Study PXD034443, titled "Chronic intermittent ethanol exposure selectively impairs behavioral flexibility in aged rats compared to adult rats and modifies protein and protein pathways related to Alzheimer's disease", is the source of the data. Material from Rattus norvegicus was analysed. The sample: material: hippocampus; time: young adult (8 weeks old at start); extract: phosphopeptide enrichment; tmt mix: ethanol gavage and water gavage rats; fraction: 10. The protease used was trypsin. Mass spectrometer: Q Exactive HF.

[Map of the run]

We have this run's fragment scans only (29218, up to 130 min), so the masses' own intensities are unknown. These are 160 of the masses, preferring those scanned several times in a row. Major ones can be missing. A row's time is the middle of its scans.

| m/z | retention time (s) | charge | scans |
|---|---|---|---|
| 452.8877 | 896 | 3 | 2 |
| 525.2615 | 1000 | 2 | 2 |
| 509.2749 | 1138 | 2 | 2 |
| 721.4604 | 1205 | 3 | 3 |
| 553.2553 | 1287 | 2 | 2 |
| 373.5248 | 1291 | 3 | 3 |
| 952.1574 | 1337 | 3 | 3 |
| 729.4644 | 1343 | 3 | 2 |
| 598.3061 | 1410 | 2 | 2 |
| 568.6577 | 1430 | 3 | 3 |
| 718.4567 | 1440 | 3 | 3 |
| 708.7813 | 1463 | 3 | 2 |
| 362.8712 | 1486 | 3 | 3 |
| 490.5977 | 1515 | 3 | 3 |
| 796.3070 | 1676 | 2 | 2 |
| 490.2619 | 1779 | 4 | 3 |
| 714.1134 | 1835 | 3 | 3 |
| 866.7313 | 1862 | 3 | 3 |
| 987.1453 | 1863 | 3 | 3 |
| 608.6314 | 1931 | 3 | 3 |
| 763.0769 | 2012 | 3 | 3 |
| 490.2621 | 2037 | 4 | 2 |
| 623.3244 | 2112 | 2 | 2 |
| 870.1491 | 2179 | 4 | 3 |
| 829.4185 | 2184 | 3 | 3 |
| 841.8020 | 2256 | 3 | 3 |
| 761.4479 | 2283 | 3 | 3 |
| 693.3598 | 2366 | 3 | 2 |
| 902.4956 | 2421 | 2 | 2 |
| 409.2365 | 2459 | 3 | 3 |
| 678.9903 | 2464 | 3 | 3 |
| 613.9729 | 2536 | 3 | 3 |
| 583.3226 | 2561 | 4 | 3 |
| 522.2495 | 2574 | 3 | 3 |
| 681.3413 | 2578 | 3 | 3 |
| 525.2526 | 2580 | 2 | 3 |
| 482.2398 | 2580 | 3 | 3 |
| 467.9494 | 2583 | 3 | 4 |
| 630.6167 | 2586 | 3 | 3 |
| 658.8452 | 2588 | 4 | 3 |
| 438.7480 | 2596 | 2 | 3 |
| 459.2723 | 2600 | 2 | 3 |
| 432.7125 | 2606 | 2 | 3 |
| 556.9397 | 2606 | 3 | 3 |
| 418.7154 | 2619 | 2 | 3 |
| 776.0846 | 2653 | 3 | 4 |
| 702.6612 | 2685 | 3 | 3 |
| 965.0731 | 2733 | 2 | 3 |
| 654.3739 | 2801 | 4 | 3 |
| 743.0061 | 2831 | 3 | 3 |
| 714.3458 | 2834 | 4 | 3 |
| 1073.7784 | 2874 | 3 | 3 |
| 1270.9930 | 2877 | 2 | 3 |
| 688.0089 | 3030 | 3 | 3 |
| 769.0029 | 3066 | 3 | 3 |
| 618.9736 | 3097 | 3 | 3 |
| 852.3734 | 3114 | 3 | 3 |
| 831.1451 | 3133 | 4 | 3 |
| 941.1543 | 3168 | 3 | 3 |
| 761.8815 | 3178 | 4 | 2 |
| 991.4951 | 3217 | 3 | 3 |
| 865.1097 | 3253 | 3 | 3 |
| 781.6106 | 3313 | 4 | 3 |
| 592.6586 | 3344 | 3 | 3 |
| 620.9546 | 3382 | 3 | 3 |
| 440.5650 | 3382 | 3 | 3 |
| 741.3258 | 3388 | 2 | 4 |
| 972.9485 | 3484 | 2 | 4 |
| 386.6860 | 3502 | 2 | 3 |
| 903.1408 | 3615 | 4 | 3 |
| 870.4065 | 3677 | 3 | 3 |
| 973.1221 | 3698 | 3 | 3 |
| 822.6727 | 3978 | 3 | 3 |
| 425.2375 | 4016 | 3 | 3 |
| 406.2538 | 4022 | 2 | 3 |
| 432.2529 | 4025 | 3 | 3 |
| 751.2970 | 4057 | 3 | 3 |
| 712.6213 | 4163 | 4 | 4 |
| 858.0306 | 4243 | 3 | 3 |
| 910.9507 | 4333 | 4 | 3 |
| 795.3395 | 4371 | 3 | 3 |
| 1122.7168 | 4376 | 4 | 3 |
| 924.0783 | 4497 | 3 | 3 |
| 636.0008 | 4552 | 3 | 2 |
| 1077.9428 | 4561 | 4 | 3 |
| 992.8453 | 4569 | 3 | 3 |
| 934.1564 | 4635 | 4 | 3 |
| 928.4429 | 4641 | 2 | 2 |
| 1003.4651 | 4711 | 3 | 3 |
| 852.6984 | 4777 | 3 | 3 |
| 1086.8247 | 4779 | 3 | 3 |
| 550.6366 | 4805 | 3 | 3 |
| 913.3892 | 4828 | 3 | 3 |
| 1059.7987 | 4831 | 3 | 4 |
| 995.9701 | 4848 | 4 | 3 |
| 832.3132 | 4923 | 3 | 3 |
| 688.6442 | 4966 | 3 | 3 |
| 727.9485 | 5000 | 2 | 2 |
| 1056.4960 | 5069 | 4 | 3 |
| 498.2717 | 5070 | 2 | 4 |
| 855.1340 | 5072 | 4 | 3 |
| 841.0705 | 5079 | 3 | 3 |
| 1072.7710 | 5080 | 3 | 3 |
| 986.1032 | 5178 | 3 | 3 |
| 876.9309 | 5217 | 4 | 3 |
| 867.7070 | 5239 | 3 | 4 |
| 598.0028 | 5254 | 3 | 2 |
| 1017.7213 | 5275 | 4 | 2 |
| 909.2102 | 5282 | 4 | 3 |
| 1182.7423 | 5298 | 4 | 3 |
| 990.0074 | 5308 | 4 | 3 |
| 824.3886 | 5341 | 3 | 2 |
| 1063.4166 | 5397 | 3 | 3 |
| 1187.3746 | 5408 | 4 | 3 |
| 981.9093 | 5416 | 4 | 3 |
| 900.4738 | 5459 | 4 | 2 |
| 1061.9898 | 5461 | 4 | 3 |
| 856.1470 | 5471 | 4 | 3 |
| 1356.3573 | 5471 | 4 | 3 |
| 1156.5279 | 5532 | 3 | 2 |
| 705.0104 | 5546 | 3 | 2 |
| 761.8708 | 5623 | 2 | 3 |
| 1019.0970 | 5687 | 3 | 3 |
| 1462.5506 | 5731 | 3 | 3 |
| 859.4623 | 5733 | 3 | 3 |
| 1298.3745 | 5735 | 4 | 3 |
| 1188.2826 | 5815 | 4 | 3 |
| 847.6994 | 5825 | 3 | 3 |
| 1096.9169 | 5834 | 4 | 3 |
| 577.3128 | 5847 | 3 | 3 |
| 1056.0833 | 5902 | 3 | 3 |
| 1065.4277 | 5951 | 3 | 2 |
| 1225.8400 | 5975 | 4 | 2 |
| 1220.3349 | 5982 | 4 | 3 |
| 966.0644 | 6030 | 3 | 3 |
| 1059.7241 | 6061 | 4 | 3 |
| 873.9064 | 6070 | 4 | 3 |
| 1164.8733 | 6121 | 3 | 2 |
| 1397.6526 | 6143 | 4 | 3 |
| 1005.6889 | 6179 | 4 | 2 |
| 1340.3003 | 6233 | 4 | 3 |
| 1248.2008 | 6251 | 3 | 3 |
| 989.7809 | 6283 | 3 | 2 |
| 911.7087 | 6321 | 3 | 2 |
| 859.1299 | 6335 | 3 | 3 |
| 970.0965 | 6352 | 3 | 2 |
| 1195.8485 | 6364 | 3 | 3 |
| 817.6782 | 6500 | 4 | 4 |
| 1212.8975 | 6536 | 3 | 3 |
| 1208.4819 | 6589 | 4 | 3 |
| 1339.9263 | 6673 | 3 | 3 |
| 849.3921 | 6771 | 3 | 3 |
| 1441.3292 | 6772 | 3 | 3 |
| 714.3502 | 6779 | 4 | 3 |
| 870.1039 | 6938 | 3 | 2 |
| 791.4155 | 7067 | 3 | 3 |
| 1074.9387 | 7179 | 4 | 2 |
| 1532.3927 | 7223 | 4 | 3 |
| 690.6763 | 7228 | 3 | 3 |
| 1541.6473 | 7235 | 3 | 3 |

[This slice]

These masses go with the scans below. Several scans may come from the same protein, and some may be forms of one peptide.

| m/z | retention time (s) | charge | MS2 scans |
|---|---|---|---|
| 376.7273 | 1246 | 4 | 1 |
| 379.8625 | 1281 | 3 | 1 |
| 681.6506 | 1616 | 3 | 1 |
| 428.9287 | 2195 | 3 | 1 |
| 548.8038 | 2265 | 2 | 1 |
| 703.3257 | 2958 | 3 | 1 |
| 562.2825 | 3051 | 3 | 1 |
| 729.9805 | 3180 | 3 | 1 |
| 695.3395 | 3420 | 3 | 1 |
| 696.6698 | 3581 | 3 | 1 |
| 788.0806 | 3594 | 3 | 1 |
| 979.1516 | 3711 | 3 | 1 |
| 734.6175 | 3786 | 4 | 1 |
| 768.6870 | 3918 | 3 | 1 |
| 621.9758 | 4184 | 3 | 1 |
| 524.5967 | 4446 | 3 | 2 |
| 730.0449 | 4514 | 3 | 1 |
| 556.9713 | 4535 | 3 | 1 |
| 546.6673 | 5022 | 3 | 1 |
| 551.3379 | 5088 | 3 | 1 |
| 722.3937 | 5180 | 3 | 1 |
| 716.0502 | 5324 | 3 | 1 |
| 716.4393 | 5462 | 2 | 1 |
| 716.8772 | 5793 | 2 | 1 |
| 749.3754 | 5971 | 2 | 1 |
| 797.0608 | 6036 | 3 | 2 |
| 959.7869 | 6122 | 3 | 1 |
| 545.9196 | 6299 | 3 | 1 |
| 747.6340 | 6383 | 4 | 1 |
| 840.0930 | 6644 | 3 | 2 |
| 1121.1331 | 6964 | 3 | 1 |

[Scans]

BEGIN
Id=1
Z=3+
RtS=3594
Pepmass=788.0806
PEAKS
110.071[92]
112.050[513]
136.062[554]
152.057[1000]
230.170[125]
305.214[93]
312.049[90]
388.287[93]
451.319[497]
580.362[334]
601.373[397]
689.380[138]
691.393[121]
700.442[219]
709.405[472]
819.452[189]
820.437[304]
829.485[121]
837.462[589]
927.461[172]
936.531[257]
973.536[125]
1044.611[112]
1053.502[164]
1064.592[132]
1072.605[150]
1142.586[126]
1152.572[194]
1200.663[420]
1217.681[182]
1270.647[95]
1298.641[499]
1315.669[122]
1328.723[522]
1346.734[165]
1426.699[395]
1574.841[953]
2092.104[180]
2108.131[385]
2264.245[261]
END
Top hit: [TMTpro]-RGT[Phospho]VEGSVQQVQEEK[TMTpro] (high)
From: PHD finger protein 24 (Phf24, A0A8I6GMB9)
Peak annotations: 837.462 [y4], 1328.723 [b10-H3PO4], 1298.641 [b9], 451.319 [y1], 709.405 [y3], 1200.663 [b9-H3PO4], 601.373 [b3-H3PO4], 1426.699 [b10], 580.362 [y2], 820.437 [y4-NH3], 936.531 [y5], 700.442 [b4-H3PO4], 1152.572 [b8-H2O], 819.452 [y4-H2O], 927.461 [b5], 1053.502 [b7-H2O], 1072.605 [b8-H3PO4], 1064.592 [y6], 973.536 [b7-H3PO4], 829.485 [b5-H3PO4], 691.393 [y3-H2O], 1270.647 [a9], 305.214 [whole tag]

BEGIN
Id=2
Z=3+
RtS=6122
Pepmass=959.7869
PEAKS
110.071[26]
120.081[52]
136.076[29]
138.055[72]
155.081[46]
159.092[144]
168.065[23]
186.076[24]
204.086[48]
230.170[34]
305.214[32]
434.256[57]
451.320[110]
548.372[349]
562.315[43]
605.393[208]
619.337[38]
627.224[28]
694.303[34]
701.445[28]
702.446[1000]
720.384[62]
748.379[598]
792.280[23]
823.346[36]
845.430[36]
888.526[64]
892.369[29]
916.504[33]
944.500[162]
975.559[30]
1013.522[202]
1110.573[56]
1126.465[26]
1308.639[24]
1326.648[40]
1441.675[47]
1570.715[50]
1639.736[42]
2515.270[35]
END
Top hit: [TMTpro]-EQGEPVS[Phospho]PSEDESFSWPGPK[TMTpro] (fairly high)
From: Rho GTPase-activating protein 21 (Arhgap21, A0A8I6GDA1)
Peak annotations: 702.446 [y4], 748.379 [b4], 548.372 [y2], 605.393 [y3], 1013.522 [b7-H3PO4], 944.500 [b6], 159.092 [immonium W], 451.320 [y1], 888.526 [y5], 720.384 [a4], 434.256 [b1], 1110.573 [b8-H3PO4], 120.081 [immonium F], 1570.715 [b12-H3PO4], 1441.675 [b11-H3PO4], 155.081 [internal PG], 562.315 [b2], 1326.648 [b10-H3PO4], 619.337 [b3], 845.430 [b5], 916.504 [a6], 305.214 [whole tag], 975.559 [y6]

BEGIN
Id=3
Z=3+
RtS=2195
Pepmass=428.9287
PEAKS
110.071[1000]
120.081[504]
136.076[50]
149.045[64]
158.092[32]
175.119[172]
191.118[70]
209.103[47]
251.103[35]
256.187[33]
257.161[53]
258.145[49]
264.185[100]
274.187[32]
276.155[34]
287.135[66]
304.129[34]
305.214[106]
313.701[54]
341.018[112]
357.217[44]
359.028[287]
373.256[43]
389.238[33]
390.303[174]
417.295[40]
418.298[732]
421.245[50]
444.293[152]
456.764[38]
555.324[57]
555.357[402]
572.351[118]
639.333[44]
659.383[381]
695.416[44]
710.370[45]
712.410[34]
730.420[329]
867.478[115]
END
Top hit: [TMTpro]-IHASQAVVR (high)
From: Cell adhesion molecule 4 (Cadm4, Q1WIM1)
Peak annotations: 110.071 [immonium H], 418.298 [b1], 555.357 [b2], 659.383 [y6], 730.420 [y7], 390.303 [a1], 175.119 [y1], 444.293 [y4], 572.351 [y5], 867.478 [y8], 305.214 [whole tag], 287.135 [internal ASQ], 555.324 [y5-NH3], 313.701 [b3++], 257.161 [y2-NH3], 421.245 [b5++], 209.103 [internal HA], 695.416 [b4-H2O], 357.217 [b4++], 373.256 [y3], 456.764 [b6++], 712.410 [y7-H2O], 274.187 [y2], 158.092 [y1-NH3]

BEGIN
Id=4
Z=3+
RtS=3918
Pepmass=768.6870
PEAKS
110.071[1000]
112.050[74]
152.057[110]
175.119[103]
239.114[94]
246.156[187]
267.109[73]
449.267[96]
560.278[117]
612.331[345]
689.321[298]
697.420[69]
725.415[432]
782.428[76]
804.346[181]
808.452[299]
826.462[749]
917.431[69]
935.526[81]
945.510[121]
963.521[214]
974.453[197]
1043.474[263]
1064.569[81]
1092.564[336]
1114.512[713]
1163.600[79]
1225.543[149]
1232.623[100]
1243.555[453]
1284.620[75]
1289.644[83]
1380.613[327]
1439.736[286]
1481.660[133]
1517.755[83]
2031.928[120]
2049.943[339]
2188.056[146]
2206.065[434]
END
Top hit: [TMTpro]-GSYLTHEAS[Phospho]GLDEQGEAR (high)
From: Cell adhesion molecule 4 (Cadm4, Q1WIM1)
Peak annotations: 110.071 [immonium H], 826.462 [b5], 1114.512 [y11-H3PO4], 1243.555 [y12-H3PO4], 725.415 [b4], 612.331 [b3], 1092.564 [b7], 1380.613 [y13-H3PO4], 808.452 [b5-H2O], 689.321 [y6], 1043.474 [y10-H3PO4], 963.521 [b6], 974.453 [y9], 246.156 [y2], 804.346 [y7], 1481.660 [y14-H3PO4], 945.510 [b6-H2O], 560.278 [y5], 175.119 [y1], 1232.623 [b9-H3PO4], 449.267 [b2], 239.114 [internal TH], 1289.644 [b10-H3PO4], 1517.755 [b12-H3PO4], 935.526 [a6], 1064.569 [a7], 1163.600 [b8], 267.109 [internal HE], 697.420 [a4], 917.431 [y8]

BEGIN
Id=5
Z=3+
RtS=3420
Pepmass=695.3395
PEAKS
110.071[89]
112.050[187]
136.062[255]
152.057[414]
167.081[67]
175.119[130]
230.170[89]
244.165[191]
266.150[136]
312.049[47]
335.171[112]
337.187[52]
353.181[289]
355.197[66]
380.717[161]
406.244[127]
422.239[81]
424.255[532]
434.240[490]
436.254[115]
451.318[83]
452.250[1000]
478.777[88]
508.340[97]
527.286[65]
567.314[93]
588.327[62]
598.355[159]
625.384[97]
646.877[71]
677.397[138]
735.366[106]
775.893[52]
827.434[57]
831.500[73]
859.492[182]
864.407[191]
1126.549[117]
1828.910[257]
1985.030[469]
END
Top hit: [TMTpro]-MPSDEPS[Phospho]PPHSSK[TMTpro] (fairly high)
From: Rho GTPase-activating protein 21 (Arhgap21, A0A8I6GDA1)
Peak annotations: 864.407 [b5], 859.492 [y5], 436.254 [b1], 735.366 [b4], 625.384 [y3], 110.071 [immonium H], 478.777 [y6++], 451.318 [y1], 775.893 [y12-H3PO4++]

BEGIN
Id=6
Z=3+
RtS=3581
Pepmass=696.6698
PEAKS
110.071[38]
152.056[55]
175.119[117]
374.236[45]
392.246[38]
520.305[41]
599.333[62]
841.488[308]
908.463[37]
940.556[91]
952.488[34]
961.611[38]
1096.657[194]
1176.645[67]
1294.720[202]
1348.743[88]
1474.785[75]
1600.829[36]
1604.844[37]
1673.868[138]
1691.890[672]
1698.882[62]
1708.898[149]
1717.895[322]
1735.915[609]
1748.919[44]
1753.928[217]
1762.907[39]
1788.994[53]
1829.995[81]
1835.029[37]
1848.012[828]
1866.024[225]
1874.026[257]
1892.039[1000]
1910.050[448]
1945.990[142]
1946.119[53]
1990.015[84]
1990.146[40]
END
Top hit: [TMTpro]-ST[Phospho]S[Phospho]HDRVPQSIQIR (low); [TMTpro]-S[Phospho]TS[Phospho]HDRVPQSIQIR (very low); [TMTpro]-S[Phospho]T[Phospho]SHDRVPQSIQIR (very low)
From: Rho GTPase-activating protein 21 (Arhgap21, A0A8I6GDA1)
Peak annotations, taking the likeliest candidate: 841.488 [y7], 1096.657 [y9], 175.119 [y1], 940.556 [y8], 1348.743 [y11], 392.246 [b1], 110.071 [immonium H], 908.463 [b13-H3PO4++]

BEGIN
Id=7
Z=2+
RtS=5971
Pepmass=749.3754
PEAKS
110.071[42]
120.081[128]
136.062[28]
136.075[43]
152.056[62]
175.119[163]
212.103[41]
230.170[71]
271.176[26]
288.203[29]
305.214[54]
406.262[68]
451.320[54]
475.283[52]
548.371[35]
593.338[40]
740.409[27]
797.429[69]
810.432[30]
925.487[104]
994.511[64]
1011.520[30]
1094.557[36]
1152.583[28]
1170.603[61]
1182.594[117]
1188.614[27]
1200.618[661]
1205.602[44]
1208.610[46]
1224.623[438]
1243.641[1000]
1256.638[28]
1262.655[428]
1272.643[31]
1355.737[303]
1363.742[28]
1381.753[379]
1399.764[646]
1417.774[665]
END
Top hit: [TMTpro]-TS[Phospho]QGFGFTLR (fairly high)
From: Rho GTPase-activating protein 21 (Arhgap21, A0A8I6GDA1)
Peak annotations: 175.119 [y1], 120.081 [immonium F], 925.487 [y8], 797.429 [y7], 406.262 [b1], 994.511 [y9-H3PO4], 305.214 [whole tag], 475.283 [b2-H3PO4], 593.338 [y5], 1011.520 [b7-H3PO4], 288.203 [y2], 740.409 [y6], 271.176 [y2-NH3]

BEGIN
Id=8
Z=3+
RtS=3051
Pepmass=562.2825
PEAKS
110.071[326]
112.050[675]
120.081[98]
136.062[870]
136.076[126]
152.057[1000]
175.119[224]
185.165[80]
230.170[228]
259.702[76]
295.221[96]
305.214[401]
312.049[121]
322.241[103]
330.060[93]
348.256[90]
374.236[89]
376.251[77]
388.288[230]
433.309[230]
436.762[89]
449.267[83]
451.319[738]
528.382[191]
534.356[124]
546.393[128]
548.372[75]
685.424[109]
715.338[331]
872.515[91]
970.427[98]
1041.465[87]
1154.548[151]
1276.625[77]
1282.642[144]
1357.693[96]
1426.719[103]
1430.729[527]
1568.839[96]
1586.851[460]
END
Top hit: no reliable match

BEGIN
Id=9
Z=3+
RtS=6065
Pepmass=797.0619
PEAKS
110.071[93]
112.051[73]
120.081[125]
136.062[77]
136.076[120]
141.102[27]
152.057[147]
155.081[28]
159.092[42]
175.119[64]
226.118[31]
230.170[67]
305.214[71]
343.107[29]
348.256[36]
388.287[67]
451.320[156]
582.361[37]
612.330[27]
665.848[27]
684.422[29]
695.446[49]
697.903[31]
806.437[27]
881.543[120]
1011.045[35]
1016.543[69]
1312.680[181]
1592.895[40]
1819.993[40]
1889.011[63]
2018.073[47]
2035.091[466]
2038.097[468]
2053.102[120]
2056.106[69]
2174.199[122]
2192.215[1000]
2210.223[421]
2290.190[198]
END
Top hit: [TMTpro]-S[Phospho]VS[Phospho]QERLEDSVLMK[TMTpro] (medium); [TMTpro]-S[Phospho]VSQERLEDS[Phospho]VLMK[TMTpro] (very low)
From: Rho GTPase-activating protein 21 (Arhgap21, A0A8I6GDA1)
Peak annotations, taking the likeliest candidate: 451.320 [y1], 881.543 [y5], 305.214 [whole tag], 695.446 [y3], 1819.993 [y13-H3PO4], 582.361 [y2], 697.903 [y9++]

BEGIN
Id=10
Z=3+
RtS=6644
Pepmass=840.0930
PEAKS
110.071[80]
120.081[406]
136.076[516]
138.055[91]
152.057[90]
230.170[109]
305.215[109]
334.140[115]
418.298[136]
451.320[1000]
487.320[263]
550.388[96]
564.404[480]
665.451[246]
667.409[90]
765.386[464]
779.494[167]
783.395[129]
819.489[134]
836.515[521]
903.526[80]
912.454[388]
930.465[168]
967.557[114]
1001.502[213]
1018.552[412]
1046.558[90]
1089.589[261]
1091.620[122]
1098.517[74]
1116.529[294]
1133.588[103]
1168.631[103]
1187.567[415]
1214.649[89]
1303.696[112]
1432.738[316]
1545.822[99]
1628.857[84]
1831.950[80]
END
Top hit: [TMTpro]-IS[Phospho]PTFADAYSNMGNTLK[TMTpro] (high)
From: UDP-N-acetylglucosamine--peptide N-acetylglucosaminyltransferase 110 kDa subunit (Ogt, P56558)
Peak annotations: 451.320 [y1], 836.515 [y5], 136.076 [immonium Y], 564.404 [y2], 765.386 [b4-H2O], 1187.567 [b8], 1018.552 [b7-H3PO4], 120.081 [immonium F], 912.454 [b5-H2O], 1116.529 [b7], 487.320 [b2-H3PO4], 1089.589 [b8-H3PO4], 665.451 [y3], 1001.502 [b6], 930.465 [b5], 779.494 [y4], 418.298 [b1], 819.489 [y5-NH3], 783.395 [b4], 334.140 [internal FAD], 967.557 [y6], 305.215 [whole tag], 1168.631 [y8], 903.526 [b6-H3PO4], 1098.517 [b7-H2O]

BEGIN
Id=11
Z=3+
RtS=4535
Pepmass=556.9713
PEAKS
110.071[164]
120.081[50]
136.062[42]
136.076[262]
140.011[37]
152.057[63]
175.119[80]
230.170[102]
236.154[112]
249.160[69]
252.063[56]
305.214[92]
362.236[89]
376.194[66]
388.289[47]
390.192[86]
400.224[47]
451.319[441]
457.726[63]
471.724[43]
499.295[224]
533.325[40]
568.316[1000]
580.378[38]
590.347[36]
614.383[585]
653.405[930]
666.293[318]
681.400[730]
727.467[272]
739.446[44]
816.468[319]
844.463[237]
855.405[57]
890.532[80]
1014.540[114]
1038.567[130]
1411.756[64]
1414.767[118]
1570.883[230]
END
Top hit: [TMTpro]-GHS[Phospho]LYLYK[TMTpro] (high)
From: Rho GTPase-activating protein 21 (Arhgap21, A0A8I6GDA1)
Peak annotations: 568.316 [b3-H3PO4], 681.400 [b4-H3PO4], 614.383 [y2], 451.319 [y1], 666.293 [b3], 727.467 [y3], 136.076 [immonium Y], 844.463 [b5-H3PO4], 499.295 [b2], 110.071 [immonium H], 305.214 [whole tag], 362.236 [b1], 390.192 [b4++], 890.532 [y4], 471.724 [b5++]

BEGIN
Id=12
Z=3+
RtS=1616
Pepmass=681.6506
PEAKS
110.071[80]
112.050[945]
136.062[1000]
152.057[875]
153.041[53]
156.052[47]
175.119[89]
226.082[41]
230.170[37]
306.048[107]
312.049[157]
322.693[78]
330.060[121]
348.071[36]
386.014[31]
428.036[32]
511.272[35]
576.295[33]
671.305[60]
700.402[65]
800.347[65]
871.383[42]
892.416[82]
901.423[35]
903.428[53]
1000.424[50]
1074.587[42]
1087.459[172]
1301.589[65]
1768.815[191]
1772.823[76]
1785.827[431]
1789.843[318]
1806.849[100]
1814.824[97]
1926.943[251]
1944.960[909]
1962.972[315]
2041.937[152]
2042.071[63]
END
Top hit: [TMTpro]-GRGS[Phospho]TISEAEC[Carbamidomethyl]HQAR (fairly high)
From: PHD finger protein 24 (Phf24, A0A8I6GMB9)
Peak annotations: 1087.459 [y9], 175.119 [y1], 110.071 [immonium H], 322.693 [b4-H3PO4++], 800.347 [y6], 1301.589 [y11], 671.305 [y5], 1000.424 [y8], 871.383 [y7], 1074.587 [b8-H3PO4], 511.272 [y4]

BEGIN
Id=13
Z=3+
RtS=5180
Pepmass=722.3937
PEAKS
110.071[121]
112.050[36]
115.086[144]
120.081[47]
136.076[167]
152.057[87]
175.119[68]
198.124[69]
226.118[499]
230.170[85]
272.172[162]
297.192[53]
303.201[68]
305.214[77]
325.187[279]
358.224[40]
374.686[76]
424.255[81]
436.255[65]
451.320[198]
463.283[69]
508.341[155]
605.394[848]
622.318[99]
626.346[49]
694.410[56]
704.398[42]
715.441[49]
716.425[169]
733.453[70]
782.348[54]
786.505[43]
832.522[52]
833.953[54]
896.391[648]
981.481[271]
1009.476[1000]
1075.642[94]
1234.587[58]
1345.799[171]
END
Top hit: [TMTpro]-MADC[Carbamidomethyl]GGLPQVVQPGK[TMTpro] (high)
From: Protein NDRG3 (Ndrg3, Q6AYR2)
Peak annotations: 1009.476 [b7], 605.394 [y3], 896.391 [b6], 226.118 [internal PQ], 325.187 [internal PQV], 981.481 [a7], 451.320 [y1], 716.425 [y4-NH3], 508.341 [y2], 622.318 [b3], 424.255 [internal PQVV], 305.214 [whole tag], 733.453 [y4], 198.124 [internal PQ-CO], 303.201 [y3++], 436.255 [b1], 1234.587 [b9], 782.348 [b4], 832.522 [y5], 715.441 [y4-H2O]

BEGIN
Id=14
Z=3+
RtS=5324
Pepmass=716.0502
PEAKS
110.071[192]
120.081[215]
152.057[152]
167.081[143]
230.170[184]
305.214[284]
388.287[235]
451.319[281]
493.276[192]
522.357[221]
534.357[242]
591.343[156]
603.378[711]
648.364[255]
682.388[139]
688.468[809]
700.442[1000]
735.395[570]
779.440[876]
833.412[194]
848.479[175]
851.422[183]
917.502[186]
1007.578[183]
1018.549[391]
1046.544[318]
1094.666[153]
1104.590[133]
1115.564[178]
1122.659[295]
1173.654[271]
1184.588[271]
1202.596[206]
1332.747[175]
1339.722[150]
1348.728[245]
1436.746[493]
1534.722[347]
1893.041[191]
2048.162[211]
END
Top hit: [TMTpro]-RLGS[Phospho]PPVEFPC[Carbamidomethyl]AK[TMTpro] (high)
From: ubiquitinyl hydrolase 1 (Usp38, D3Z8K5)
Peak annotations: 700.442 [b4-H3PO4], 779.440 [y4], 1122.659 [b8-H3PO4], 305.214 [whole tag], 451.319 [y1], 1348.728 [y9], 522.357 [y2], 120.081 [immonium F], 682.388 [y3]

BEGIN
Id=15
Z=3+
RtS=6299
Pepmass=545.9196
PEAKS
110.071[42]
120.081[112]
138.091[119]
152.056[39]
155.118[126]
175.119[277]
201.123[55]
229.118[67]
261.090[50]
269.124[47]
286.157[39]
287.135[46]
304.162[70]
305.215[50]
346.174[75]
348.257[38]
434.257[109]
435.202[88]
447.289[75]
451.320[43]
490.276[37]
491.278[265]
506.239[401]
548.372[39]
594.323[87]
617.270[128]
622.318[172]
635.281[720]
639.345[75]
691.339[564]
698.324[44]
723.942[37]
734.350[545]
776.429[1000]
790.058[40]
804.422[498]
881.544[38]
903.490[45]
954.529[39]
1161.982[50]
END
Top hit: [TMTpro]-EGMS[Phospho]IVEAMER (high)
From: Peptidyl-prolyl cis-trans isomerase A (Ppia, P10111)
Peak annotations: 635.281 [y5], 691.339 [b4-H3PO4], 734.350 [y6], 804.422 [b5-H3PO4], 506.239 [y4], 175.119 [y1], 491.278 [b2], 622.318 [b3], 617.270 [y5-H2O], 434.257 [b1], 435.202 [y3], 594.323 [a3], 304.162 [y2], 229.118 [internal VE], 201.123 [internal VE-CO], 261.090 [internal ME], 305.215 [whole tag], 287.135 [y2-NH3], 903.490 [b6-H3PO4]

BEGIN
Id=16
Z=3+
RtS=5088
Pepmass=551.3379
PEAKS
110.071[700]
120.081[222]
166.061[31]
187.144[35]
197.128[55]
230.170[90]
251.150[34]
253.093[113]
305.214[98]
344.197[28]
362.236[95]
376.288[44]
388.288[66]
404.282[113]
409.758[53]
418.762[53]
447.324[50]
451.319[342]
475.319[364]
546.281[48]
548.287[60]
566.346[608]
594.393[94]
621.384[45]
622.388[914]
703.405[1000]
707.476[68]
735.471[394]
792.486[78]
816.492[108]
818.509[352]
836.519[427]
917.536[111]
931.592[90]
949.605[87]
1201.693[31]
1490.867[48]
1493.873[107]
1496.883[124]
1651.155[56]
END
Top hit: [TMTpro]-GLFITIHDK[TMTpro] (high)
From: Malic enzyme (Me3, A0A0G2K4C6)
Peak annotations: 703.405 [y3], 622.388 [b3], 110.071 [immonium H], 566.346 [y2], 836.519 [b5], 735.471 [b4], 475.319 [b2], 818.509 [b5-H2O], 451.319 [y1], 120.081 [immonium F], 253.093 [internal HD], 917.536 [y5], 816.492 [y4], 305.214 [whole tag], 362.236 [b1], 594.393 [a3], 931.592 [b6-H2O], 949.605 [b6], 707.476 [a4], 447.324 [a2], 251.150 [internal IH], 1201.693 [b8]

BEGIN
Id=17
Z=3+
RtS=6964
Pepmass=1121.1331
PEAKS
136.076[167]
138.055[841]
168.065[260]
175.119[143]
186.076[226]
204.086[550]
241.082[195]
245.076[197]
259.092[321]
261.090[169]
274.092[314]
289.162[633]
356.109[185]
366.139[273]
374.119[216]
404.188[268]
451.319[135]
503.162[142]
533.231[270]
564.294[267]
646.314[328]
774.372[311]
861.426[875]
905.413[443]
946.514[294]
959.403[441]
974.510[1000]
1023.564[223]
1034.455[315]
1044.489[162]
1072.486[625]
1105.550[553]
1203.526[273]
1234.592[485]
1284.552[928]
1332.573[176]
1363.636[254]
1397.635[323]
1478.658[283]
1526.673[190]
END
Top hit: [TMTpro]-GSDLS[Phospho]DIMEEDEEELYSEMQLEDGGR as its M+1 isotope (high)
From: RIMS binding protein 2 (Rimbp2, D4A2L1)
Peak annotations: 974.510 [b7-H3PO4], 1284.552 [y11], 861.426 [b6-H3PO4], 289.162 [y3], 1072.486 [b7], 1105.550 [b8-H3PO4], 1234.592 [b9-H3PO4], 905.413 [y8], 959.403 [b6], 646.314 [y6], 1397.635 [y12], 259.092 [internal EE], 1034.455 [y9], 774.372 [y7], 1478.658 [b11-H3PO4], 1203.526 [b8], 533.231 [y5], 404.188 [y4], 564.294 [b3], 1363.636 [b10-H3PO4], 374.119 [internal EED], 245.076 [internal ED], 241.082 [internal EE-H2O], 1526.673 [y13], 356.109 [internal EED-H2O], 1332.573 [b9], 261.090 [internal ME], 136.076 [immonium Y], 1044.489 [a7], 175.119 [y1], 503.162 [internal EEDE]

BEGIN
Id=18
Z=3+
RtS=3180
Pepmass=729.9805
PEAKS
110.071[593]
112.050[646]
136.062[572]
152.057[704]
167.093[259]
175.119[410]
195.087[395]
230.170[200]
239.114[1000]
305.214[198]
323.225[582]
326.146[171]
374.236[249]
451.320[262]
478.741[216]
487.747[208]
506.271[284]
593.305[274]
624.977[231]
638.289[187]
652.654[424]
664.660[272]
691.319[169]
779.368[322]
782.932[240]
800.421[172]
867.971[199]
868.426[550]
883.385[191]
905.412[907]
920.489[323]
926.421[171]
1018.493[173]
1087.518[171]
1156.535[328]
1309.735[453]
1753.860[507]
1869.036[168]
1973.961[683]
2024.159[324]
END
Top hit: [TMTpro]-THS[Phospho]TSSSIGS[Phospho]GESPFSR (very low); [TMTpro]-T[Phospho]HSTSSSIGS[Phospho]GESPFSR (very low); [TMTpro]-THSTSSS[Phospho]IGS[Phospho]GESPFSR (very low); [TMTpro]-THSTS[Phospho]SSIGS[Phospho]GESPFSR (very low)
From: Protein NDRG3 (Ndrg3, Q6AYR2), if the peptide is right
Peak annotations, taking the likeliest candidate: 905.412 [y9-H3PO4], 110.071 [immonium H], 175.119 [y1], 779.368 [y7], 506.271 [y4], 593.305 [y5], 487.747 [b7-H3PO4++], 305.214 [whole tag], 1018.493 [y10-H3PO4], 800.421 [b5-H3PO4]

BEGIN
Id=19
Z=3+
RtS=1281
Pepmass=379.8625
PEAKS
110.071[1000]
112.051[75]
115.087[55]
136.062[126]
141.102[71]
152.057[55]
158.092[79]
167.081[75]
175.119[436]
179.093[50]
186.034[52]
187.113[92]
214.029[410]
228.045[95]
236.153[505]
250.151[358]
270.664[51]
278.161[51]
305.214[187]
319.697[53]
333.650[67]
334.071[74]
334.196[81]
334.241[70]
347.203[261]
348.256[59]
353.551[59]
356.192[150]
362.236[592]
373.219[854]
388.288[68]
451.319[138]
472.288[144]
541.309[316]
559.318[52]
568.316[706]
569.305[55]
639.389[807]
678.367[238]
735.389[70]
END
Top hit: [TMTpro]-GHS[Phospho]VPTR (high)
From: RIMS binding protein 2 (Rimbp2, D4A2L1)
Peak annotations: 110.071 [immonium H], 373.219 [y3], 568.316 [b3-H3PO4], 362.236 [b1], 175.119 [y1], 250.151 [b2++], 541.309 [y5-H3PO4], 347.203 [parent-H3PO4+++], 678.367 [y6-H3PO4], 305.214 [whole tag], 356.192 [y3-NH3], 472.288 [y4], 187.113 [y3++], 334.196 [b4-H3PO4++], 158.092 [y1-NH3], 334.241 [a1], 333.650 [b3++]

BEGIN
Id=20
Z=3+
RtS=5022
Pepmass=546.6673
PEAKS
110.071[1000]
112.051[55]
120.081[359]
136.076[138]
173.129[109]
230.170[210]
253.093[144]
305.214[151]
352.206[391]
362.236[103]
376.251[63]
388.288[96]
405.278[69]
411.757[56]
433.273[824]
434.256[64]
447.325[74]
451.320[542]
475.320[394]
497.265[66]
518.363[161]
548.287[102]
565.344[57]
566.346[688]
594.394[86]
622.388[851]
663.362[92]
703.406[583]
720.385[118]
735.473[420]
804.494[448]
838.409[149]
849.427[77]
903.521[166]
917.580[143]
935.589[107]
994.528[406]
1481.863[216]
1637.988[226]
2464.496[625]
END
Top hit: [TMTpro]-GLFISIHDK[TMTpro] (high)
From: NADP-dependent malic enzyme (Me1, P13697)
Peak annotations: 110.071 [immonium H], 622.388 [b3], 566.346 [y2], 703.406 [y3], 451.320 [y1], 804.494 [b5-H2O], 735.473 [b4], 475.320 [b2], 352.206 [y3++], 120.081 [immonium F], 1637.988 [parent], 903.521 [y5], 305.214 [whole tag], 253.093 [internal HD], 917.580 [b6-H2O], 935.589 [b6], 362.236 [b1], 594.394 [a3], 447.325 [a2]

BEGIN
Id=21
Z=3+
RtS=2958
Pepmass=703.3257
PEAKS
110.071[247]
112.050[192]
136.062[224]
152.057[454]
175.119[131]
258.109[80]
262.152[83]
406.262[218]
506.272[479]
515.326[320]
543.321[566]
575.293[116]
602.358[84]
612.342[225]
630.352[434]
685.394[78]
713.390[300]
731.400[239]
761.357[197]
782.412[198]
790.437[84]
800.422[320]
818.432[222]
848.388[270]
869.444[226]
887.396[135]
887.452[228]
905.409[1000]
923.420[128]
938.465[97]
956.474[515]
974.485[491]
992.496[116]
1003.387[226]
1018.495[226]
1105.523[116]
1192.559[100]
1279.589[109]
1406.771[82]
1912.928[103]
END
Top hit: [TMTpro]-THSTSSSIGSGES[Phospho]PFSR (high)
From: Protein NDRG3 (Ndrg3, Q6AYR2)
Peak annotations: 905.409 [y9-H3PO4], 543.321 [b2], 974.485 [b7-H2O], 506.272 [y4], 630.352 [b3], 515.326 [a2], 800.422 [b5-H2O], 713.390 [b4-H2O], 848.388 [y8-H3PO4], 110.071 [immonium H], 731.400 [b4], 887.452 [b6-H2O], 1003.387 [y9], 1018.495 [y10-H3PO4], 612.342 [b3-H2O], 818.432 [b5], 406.262 [b1], 761.357 [y7-H3PO4], 175.119 [y1], 575.293 [y5-H3PO4], 992.496 [b7], 1105.523 [y11-H3PO4], 1279.589 [y13-H3PO4], 1192.559 [y12-H3PO4], 790.437 [a5], 602.358 [a3], 262.152 [y2]

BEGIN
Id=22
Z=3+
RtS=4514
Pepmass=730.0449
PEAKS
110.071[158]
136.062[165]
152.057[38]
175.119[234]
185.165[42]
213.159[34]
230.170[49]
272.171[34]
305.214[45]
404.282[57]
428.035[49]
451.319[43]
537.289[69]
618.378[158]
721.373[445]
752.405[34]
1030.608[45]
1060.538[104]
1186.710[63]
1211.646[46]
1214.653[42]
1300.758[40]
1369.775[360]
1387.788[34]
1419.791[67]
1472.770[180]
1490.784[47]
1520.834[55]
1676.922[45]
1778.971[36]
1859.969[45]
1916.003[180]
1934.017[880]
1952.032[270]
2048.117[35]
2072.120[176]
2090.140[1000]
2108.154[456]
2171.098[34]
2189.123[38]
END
Top hit: [TMTpro]-VVDLLAN[Deamidated]RNS[Phospho]PSGPAHR (medium)
From: Rho GTPase-activating protein 21 (Arhgap21, A0A8I6GDA1), if the peptide is right
Peak annotations: 721.373 [y7], 1369.775 [b10-H3PO4], 175.119 [y1], 1472.770 [y14-H3PO4], 618.378 [b3], 110.071 [immonium H], 1060.538 [y10-H3PO4], 537.289 [y5], 1186.710 [b8], 404.282 [b1], 1030.608 [b7], 305.214 [whole tag], 1300.758 [b9], 1778.971 [b15-H3PO4]

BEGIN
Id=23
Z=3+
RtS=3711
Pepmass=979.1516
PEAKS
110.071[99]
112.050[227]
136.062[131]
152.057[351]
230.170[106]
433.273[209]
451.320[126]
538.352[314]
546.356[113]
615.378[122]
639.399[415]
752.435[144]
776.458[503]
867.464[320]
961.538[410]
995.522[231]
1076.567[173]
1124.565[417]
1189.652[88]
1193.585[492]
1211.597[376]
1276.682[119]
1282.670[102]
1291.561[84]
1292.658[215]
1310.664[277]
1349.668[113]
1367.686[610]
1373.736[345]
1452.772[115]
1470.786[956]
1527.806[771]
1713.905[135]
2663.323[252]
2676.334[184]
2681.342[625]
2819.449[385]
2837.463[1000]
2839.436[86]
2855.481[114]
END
Top hit: [TMTpro]-QLS[Phospho]HDQESVGPPSLDGQHTSK[TMTpro] (high)
From: Rho GTPase-activating protein 21 (Arhgap21, A0A8I6GDA1)
Peak annotations: 1470.786 [y11], 1527.806 [y12], 1367.686 [b10-H3PO4], 776.458 [y4], 1124.565 [b7-H3PO4], 639.399 [y3], 961.538 [y6], 1211.597 [b8-H3PO4], 1373.736 [y10], 867.464 [b5-H3PO4], 538.352 [y2], 1310.664 [b9-H3PO4], 995.522 [b6-H3PO4], 433.273 [b1], 1076.567 [y7], 752.435 [b4-H3PO4], 1713.905 [y14], 451.320 [y1], 615.378 [b3-H3PO4], 1276.682 [y9], 1452.772 [y11-H2O], 546.356 [b2], 110.071 [immonium H], 1189.652 [y8], 1291.561 [b8-H2O]

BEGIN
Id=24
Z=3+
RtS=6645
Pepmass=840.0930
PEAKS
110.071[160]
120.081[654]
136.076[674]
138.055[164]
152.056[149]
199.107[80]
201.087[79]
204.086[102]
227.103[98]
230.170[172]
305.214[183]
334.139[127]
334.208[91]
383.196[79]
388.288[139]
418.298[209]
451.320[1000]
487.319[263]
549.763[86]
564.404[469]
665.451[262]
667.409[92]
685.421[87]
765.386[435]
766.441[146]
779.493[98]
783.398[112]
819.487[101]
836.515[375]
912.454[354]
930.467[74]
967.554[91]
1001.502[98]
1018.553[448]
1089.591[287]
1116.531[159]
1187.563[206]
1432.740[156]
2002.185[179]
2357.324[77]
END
The same precursor as scan 10 and at about the same time. Shared peaks include that scan's b7, b8, y1, y2, y3, y4, y5 and y6.
Top hit: [TMTpro]-IS[Phospho]PTFADAYSNMGNTLK[TMTpro] (high)
From: UDP-N-acetylglucosamine--peptide N-acetylglucosaminyltransferase 110 kDa subunit (Ogt, P56558)
Peak annotations: 451.320 [y1], 136.076 [immonium Y], 120.081 [immonium F], 564.404 [y2], 1018.553 [b7-H3PO4], 765.386 [b4-H2O], 836.515 [y5], 912.454 [b5-H2O], 1089.591 [b8-H3PO4], 487.319 [b2-H3PO4], 665.451 [y3], 418.298 [b1], 1187.563 [b8], 305.214 [whole tag], 1116.531 [b7], 334.139 [internal FAD], 783.398 [b4], 819.487 [y5-NH3], 1001.502 [b6], 779.493 [y4], 967.554 [y6], 685.421 [b4-H3PO4], 199.107 [internal PT], 930.467 [b5]

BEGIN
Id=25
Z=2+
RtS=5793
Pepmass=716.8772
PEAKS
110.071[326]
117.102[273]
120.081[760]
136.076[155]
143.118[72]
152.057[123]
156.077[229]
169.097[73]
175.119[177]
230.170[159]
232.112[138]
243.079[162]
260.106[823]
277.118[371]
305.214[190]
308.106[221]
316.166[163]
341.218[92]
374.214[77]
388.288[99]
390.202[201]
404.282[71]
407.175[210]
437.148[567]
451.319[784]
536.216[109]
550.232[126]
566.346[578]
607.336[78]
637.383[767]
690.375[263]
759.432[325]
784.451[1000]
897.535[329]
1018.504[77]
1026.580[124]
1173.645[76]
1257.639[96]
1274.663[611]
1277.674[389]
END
Top hit: VC[Carbamidomethyl]FELFADK[TMTpro] (high)
From: Peptidyl-prolyl cis-trans isomerase A (Ppia, P10111)
Peak annotations: 784.451 [y4], 260.106 [b2], 451.319 [y1], 637.383 [y3], 120.081 [immonium F], 566.346 [y2], 437.148 [internal C[Carbamidomethyl]FE], 277.118 [internal FE], 897.535 [y5], 308.106 [internal C[Carbamidomethyl]F], 407.175 [b3], 390.202 [internal FEL], 305.214 [whole tag], 232.112 [a2], 550.232 [internal C[Carbamidomethyl]FEL], 1026.580 [y6], 536.216 [b4], 1173.645 [y7]

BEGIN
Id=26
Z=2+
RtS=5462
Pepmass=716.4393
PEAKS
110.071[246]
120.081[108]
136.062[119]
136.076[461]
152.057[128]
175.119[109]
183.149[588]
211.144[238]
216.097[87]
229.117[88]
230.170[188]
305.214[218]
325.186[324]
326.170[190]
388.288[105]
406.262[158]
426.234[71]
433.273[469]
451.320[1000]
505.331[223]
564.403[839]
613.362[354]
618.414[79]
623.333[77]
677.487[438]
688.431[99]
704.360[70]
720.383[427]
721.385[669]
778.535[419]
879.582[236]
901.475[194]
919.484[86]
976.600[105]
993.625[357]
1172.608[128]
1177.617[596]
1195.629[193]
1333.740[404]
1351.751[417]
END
Top hit: LDPINTTLLK[TMTpro] (high)
From: Protein NDRG3 (Ndrg3, Q6AYR2)
Peak annotations: 451.320 [y1], 564.403 [y2], 677.487 [y3], 778.535 [y4], 993.625 [y6], 325.186 [internal PIN], 879.582 [y5], 305.214 [whole tag], 326.170 [b3], 976.600 [y6-NH3], 229.117 [b2], 426.234 [internal PINT]

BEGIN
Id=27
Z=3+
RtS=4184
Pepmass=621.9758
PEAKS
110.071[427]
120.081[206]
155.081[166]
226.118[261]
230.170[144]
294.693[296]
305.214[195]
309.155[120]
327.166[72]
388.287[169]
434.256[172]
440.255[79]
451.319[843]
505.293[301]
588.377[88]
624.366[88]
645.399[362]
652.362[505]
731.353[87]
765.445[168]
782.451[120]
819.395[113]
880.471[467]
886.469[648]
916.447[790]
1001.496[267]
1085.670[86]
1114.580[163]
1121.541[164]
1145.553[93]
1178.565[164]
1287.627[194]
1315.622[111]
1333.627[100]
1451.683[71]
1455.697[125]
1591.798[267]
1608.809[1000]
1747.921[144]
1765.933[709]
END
Top hit: [TMTpro]-EAFLN[Deamidated]GS[Phospho]DGHK[TMTpro] (fairly high)
From: Cell adhesion molecule 4 (Cadm4, Q1WIM1)
Peak annotations: 451.319 [y1], 886.469 [y6-H3PO4], 652.362 [b3], 880.471 [b5], 110.071 [immonium H], 645.399 [y3], 505.293 [b2], 294.693 [y2++], 1001.496 [y7-H3PO4], 120.081 [immonium F], 305.214 [whole tag], 434.256 [b1], 765.445 [b4], 1121.541 [b8-H3PO4], 1178.565 [b9-H3PO4], 1114.580 [y8-H3PO4], 1315.622 [b10-H3PO4], 624.366 [a3], 588.377 [y2]

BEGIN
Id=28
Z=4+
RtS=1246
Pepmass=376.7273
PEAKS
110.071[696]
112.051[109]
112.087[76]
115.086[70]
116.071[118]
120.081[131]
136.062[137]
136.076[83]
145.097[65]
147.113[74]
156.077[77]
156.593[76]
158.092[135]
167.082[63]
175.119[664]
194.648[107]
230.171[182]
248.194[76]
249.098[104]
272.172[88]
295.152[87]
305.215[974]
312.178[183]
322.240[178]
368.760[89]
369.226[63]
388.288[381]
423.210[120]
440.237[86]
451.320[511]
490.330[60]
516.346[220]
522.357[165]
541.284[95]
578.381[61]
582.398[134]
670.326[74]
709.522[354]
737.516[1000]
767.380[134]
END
Top hit: [TMTpro]-K[TMTpro]PETQHR (high)
From: SRSF protein kinase 1 (Srpk1, A0A9K3Y6Q8)
Peak annotations: 737.516 [b1], 305.215 [whole tag], 110.071 [immonium H], 175.119 [y1], 709.522 [a1], 312.178 [y2], 158.092 [y1-NH3], 767.380 [y6], 423.210 [y3-NH3], 541.284 [y4], 295.152 [y2-NH3], 440.237 [y3], 136.076 [y4++++], 156.593 [y2++], 112.087 [immonium R-NH3], 670.326 [y5]

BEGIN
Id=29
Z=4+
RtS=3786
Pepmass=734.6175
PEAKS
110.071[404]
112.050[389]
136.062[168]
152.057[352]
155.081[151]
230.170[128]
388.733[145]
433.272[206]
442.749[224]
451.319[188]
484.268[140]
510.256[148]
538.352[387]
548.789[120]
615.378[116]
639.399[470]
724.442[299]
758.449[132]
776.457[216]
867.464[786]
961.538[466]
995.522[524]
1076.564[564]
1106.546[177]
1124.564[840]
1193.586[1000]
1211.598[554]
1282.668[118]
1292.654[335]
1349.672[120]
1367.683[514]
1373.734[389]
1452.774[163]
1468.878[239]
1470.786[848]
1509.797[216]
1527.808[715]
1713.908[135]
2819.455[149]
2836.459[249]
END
The same neutral mass as scan 23, at another charge. The peaks in common include that scan's y3, y4, y6, y7, y10, y11, y12 and y14.
Top hit: [TMTpro]-QLS[Phospho]HDQESVGPPSLDGQHTSK[TMTpro] (high)
From: Rho GTPase-activating protein 21 (Arhgap21, A0A8I6GDA1)
Peak annotations: 1470.786 [y11], 1124.564 [b7-H3PO4], 867.464 [b5-H3PO4], 1527.808 [y12], 1076.564 [y7], 1211.598 [b8-H3PO4], 995.522 [b6-H3PO4], 1367.683 [b10-H3PO4], 639.399 [y3], 961.538 [y6], 110.071 [immonium H], 1373.734 [y10], 538.352 [y2], 776.457 [y4], 1509.797 [y12-H2O], 433.272 [b1], 451.319 [y1], 1452.774 [y11-H2O], 155.081 [internal GP], 510.256 [internal PPSLD], 388.733 [y4++], 1713.908 [y14], 758.449 [y4-H2O], 615.378 [b3-H3PO4]

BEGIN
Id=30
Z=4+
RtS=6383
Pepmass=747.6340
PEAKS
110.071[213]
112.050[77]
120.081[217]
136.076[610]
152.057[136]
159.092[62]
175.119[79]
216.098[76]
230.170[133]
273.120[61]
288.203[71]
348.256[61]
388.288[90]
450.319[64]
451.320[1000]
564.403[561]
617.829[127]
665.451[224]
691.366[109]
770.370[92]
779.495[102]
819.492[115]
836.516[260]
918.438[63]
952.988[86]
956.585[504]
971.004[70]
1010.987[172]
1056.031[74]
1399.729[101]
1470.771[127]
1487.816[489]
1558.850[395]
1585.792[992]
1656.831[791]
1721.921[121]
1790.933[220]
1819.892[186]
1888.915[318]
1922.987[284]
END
Against scan 10, this peptide measures about 469.25 Da heavier. Shared peaks include that scan's y1, y2, y3, y4 and y5. Moved by the same mass: scan 10's b5 to 1399.729 (b9 here), b6 to 1470.771 (b10 here), b7 to 1585.792 (b11 here), b8 to 1656.831 (b12 here).
Top hit: [TMTpro]-EAIRIS[Phospho]PTFADAYSNMGNTLK[TMTpro] (fairly high)
From: UDP-N-acetylglucosamine--peptide N-acetylglucosaminyltransferase 110 kDa subunit (Ogt, P56558)
Peak annotations: 451.320 [y1], 1585.792 [b11], 1656.831 [b12], 136.076 [immonium Y], 564.403 [y2], 956.585 [b6-H3PO4], 1487.816 [b11-H3PO4], 1558.850 [b12-H3PO4], 1888.915 [b14-H2O], 1922.987 [b15-H3PO4], 836.516 [y5], 665.451 [y3], 120.081 [immonium F], 1819.892 [b13], 1010.987 [b15++], 1470.771 [b10], 617.829 [b8-H2O++], 1721.921 [b13-H3PO4], 819.492 [y5-NH3], 691.366 [b9-H2O++], 779.495 [y4], 1399.729 [b9], 216.098 [internal NT], 1056.031 [b17-H3PO4++], 273.120 [internal GNT]

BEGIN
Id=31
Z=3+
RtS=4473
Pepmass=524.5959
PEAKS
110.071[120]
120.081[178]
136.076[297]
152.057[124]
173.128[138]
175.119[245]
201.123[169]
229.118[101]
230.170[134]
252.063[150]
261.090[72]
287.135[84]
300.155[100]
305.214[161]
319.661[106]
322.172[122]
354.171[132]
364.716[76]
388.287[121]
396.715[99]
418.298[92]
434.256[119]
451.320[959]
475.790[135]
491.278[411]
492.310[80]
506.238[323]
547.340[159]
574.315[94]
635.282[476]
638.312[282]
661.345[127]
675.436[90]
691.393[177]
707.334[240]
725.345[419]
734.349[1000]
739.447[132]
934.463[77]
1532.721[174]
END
Relative to scan 15, this peptide measures about 63.97 Da lighter. Recurring here: that scan's b1, b2, y1, y4, y5 and y6.
Top hit: [TMTpro]-EGM[Oxidation]SIVEAMER (high)
From: Peptidyl-prolyl cis-trans isomerase A (Ppia, P10111)
Peak annotations: 734.349 [y6], 635.282 [y5], 725.345 [b4], 491.278 [b2], 506.238 [y4], 638.312 [b3], 175.119 [y1], 707.334 [b4-H2O], 201.123 [internal SI], 305.214 [whole tag], 173.128 [internal SI-CO], 661.345 [b4-CH4SO], 434.256 [b1], 229.118 [internal VE], 300.155 [internal VEA], 574.315 [b3-CH4SO], 287.135 [y2-NH3], 934.463 [y8], 261.090 [internal ME]

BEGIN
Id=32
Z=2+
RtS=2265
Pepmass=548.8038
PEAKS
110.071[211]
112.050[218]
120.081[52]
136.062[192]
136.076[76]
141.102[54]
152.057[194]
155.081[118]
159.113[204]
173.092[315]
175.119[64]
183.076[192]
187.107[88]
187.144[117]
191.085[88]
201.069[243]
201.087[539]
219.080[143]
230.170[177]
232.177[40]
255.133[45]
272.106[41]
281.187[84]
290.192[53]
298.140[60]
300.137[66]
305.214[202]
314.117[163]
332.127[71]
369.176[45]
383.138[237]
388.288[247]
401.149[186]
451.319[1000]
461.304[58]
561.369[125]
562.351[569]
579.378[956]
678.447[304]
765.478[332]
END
Top hit: EAMSVQK[TMTpro] (high)
From: Malic enzyme (Me3, A0A0G2K4C6)
Peak annotations: 451.319 [y1], 579.378 [y2], 562.351 [y2-NH3], 201.087 [b2], 765.478 [y4], 173.092 [a2], 678.447 [y3], 201.069 [internal MS-H2O], 159.113 [internal SV-CO], 305.214 [whole tag], 183.076 [b2-H2O], 401.149 [b4-H2O], 314.117 [b3-H2O], 219.080 [internal MS], 561.369 [y2-H2O], 191.085 [internal MS-CO], 187.107 [internal SV], 332.127 [b3]

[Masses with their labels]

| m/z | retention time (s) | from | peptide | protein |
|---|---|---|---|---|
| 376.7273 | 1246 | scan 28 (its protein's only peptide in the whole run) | [TMTpro]-K[TMTpro]PETQHR | Srpk1 (rests on one peptide) |
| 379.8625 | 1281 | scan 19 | [TMTpro]-GHS[Phospho]VPTR | Rimbp2 |
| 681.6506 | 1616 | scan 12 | [TMTpro]-GRGS[Phospho]TISEAEC[Carbamidomethyl]HQAR | Phf24 |
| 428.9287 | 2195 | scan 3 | [TMTpro]-IHASQAVVR | Cadm4 |
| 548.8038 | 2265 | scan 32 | EAMSVQK[TMTpro] | Me3 |
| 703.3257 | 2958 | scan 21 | [TMTpro]-THSTSSSIGSGES[Phospho]PFSR | Ndrg3 |
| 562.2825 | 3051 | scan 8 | no label | - |
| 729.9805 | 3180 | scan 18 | [TMTpro]-THS[Phospho]TSSSIGS[Phospho]GESPFSR (only a guess) | Ndrg3, if the peptide is right |
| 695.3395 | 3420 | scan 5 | [TMTpro]-MPSDEPS[Phospho]PPHSSK[TMTpro] | Arhgap21 |
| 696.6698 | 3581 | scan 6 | [TMTpro]-ST[Phospho]S[Phospho]HDRVPQSIQIR (site uncertain) | Arhgap21 |
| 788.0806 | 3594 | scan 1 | [TMTpro]-RGT[Phospho]VEGSVQQVQEEK[TMTpro] | Phf24 |
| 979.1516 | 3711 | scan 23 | [TMTpro]-QLS[Phospho]HDQESVGPPSLDGQHTSK[TMTpro] | Arhgap21 |
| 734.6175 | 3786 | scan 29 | [TMTpro]-QLS[Phospho]HDQESVGPPSLDGQHTSK[TMTpro] | Arhgap21 |
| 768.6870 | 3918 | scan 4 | [TMTpro]-GSYLTHEAS[Phospho]GLDEQGEAR | Cadm4 |
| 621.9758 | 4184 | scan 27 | [TMTpro]-EAFLN[Deamidated]GS[Phospho]DGHK[TMTpro] | Cadm4 |
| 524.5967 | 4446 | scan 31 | [TMTpro]-EGM[Oxidation]SIVEAMER | Ppia |
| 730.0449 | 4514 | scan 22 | [TMTpro]-VVDLLAN[Deamidated]RNS[Phospho]PSGPAHR (uncertain) | Arhgap21, if the peptide is right |
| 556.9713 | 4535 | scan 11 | [TMTpro]-GHS[Phospho]LYLYK[TMTpro] | Arhgap21 |
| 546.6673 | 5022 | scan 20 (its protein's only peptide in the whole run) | [TMTpro]-GLFISIHDK[TMTpro] | Me1 (rests on one peptide) |
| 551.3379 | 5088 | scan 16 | [TMTpro]-GLFITIHDK[TMTpro] | Me3 |
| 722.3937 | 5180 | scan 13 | [TMTpro]-MADC[Carbamidomethyl]GGLPQVVQPGK[TMTpro] | Ndrg3 |
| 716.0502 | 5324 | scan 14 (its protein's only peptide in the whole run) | [TMTpro]-RLGS[Phospho]PPVEFPC[Carbamidomethyl]AK[TMTpro] | Usp38 (rests on one peptide) |
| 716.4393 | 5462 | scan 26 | LDPINTTLLK[TMTpro] | Ndrg3 |
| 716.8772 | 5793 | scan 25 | VC[Carbamidomethyl]FELFADK[TMTpro] | Ppia |
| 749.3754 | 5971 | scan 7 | [TMTpro]-TS[Phospho]QGFGFTLR | Arhgap21 |
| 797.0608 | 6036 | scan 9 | [TMTpro]-S[Phospho]VS[Phospho]QERLEDSVLMK[TMTpro] (site uncertain) | Arhgap21 |
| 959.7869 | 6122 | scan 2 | [TMTpro]-EQGEPVS[Phospho]PSEDESFSWPGPK[TMTpro] | Arhgap21 |
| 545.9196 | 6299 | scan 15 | [TMTpro]-EGMS[Phospho]IVEAMER | Ppia |
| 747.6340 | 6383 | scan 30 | [TMTpro]-EAIRIS[Phospho]PTFADAYSNMGNTLK[TMTpro] | Ogt |
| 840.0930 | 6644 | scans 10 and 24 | [TMTpro]-IS[Phospho]PTFADAYSNMGNTLK[TMTpro] | Ogt |
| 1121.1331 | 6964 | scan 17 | [TMTpro]-GSDLS[Phospho]DIMEEDEEELYSEMQLEDGGR as its M+1 isotope | Rimbp2 |

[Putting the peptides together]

- Scans 1 and 12: 2 peptides of PHD finger protein 24 (Phf24, A0A8I6GMB9). These scans cover residues 45-59 and 306-320 of its 400 residues.
- Scans 2, 5, 6, 7, 9, 11, 23 and 29: 7 peptides of Rho GTPase-activating protein 21 (Arhgap21, A0A8I6GDA1). These scans cover residues 34-53, 60-69, 444-457, 460-473, 858-878, 998-1005 and 1524-1536 of its 1981 residues. Scan 22 may belong here too.
- Scans 3, 4 and 27: 3 peptides of Cell adhesion molecule 4 (Cadm4, Q1WIM1). These scans cover residues 228-236 and 353-381 of its 388 residues.
- Scans 10, 24 and 30: 2 peptides of UDP-N-acetylglucosamine--peptide N-acetylglucosaminyltransferase 110 kDa subunit (Ogt, P56558). These scans cover residues 376-396 of its 1036 residues.
- Scans 13, 21 and 26: 3 peptides of Protein NDRG3 (Ndrg3, Q6AYR2). These scans cover residues 277-301 and 329-345 of its 375 residues. Scan 18 may belong here too.
- Scans 15, 25 and 31: 2 peptides of Peptidyl-prolyl cis-trans isomerase A (Ppia, P10111). These scans cover residues 20-28 and 134-144 of its 164 residues.
- Scans 16 and 32: 2 peptides of Malic enzyme (Me3, A0A0G2K4C6). These scans cover residues 157-165 and 651-657 of its 658 residues.
- Scans 17 and 19: 2 peptides of RIMS binding protein 2 (Rimbp2, D4A2L1). These scans cover residues 771-796 and 1210-1216 of its 1354 residues.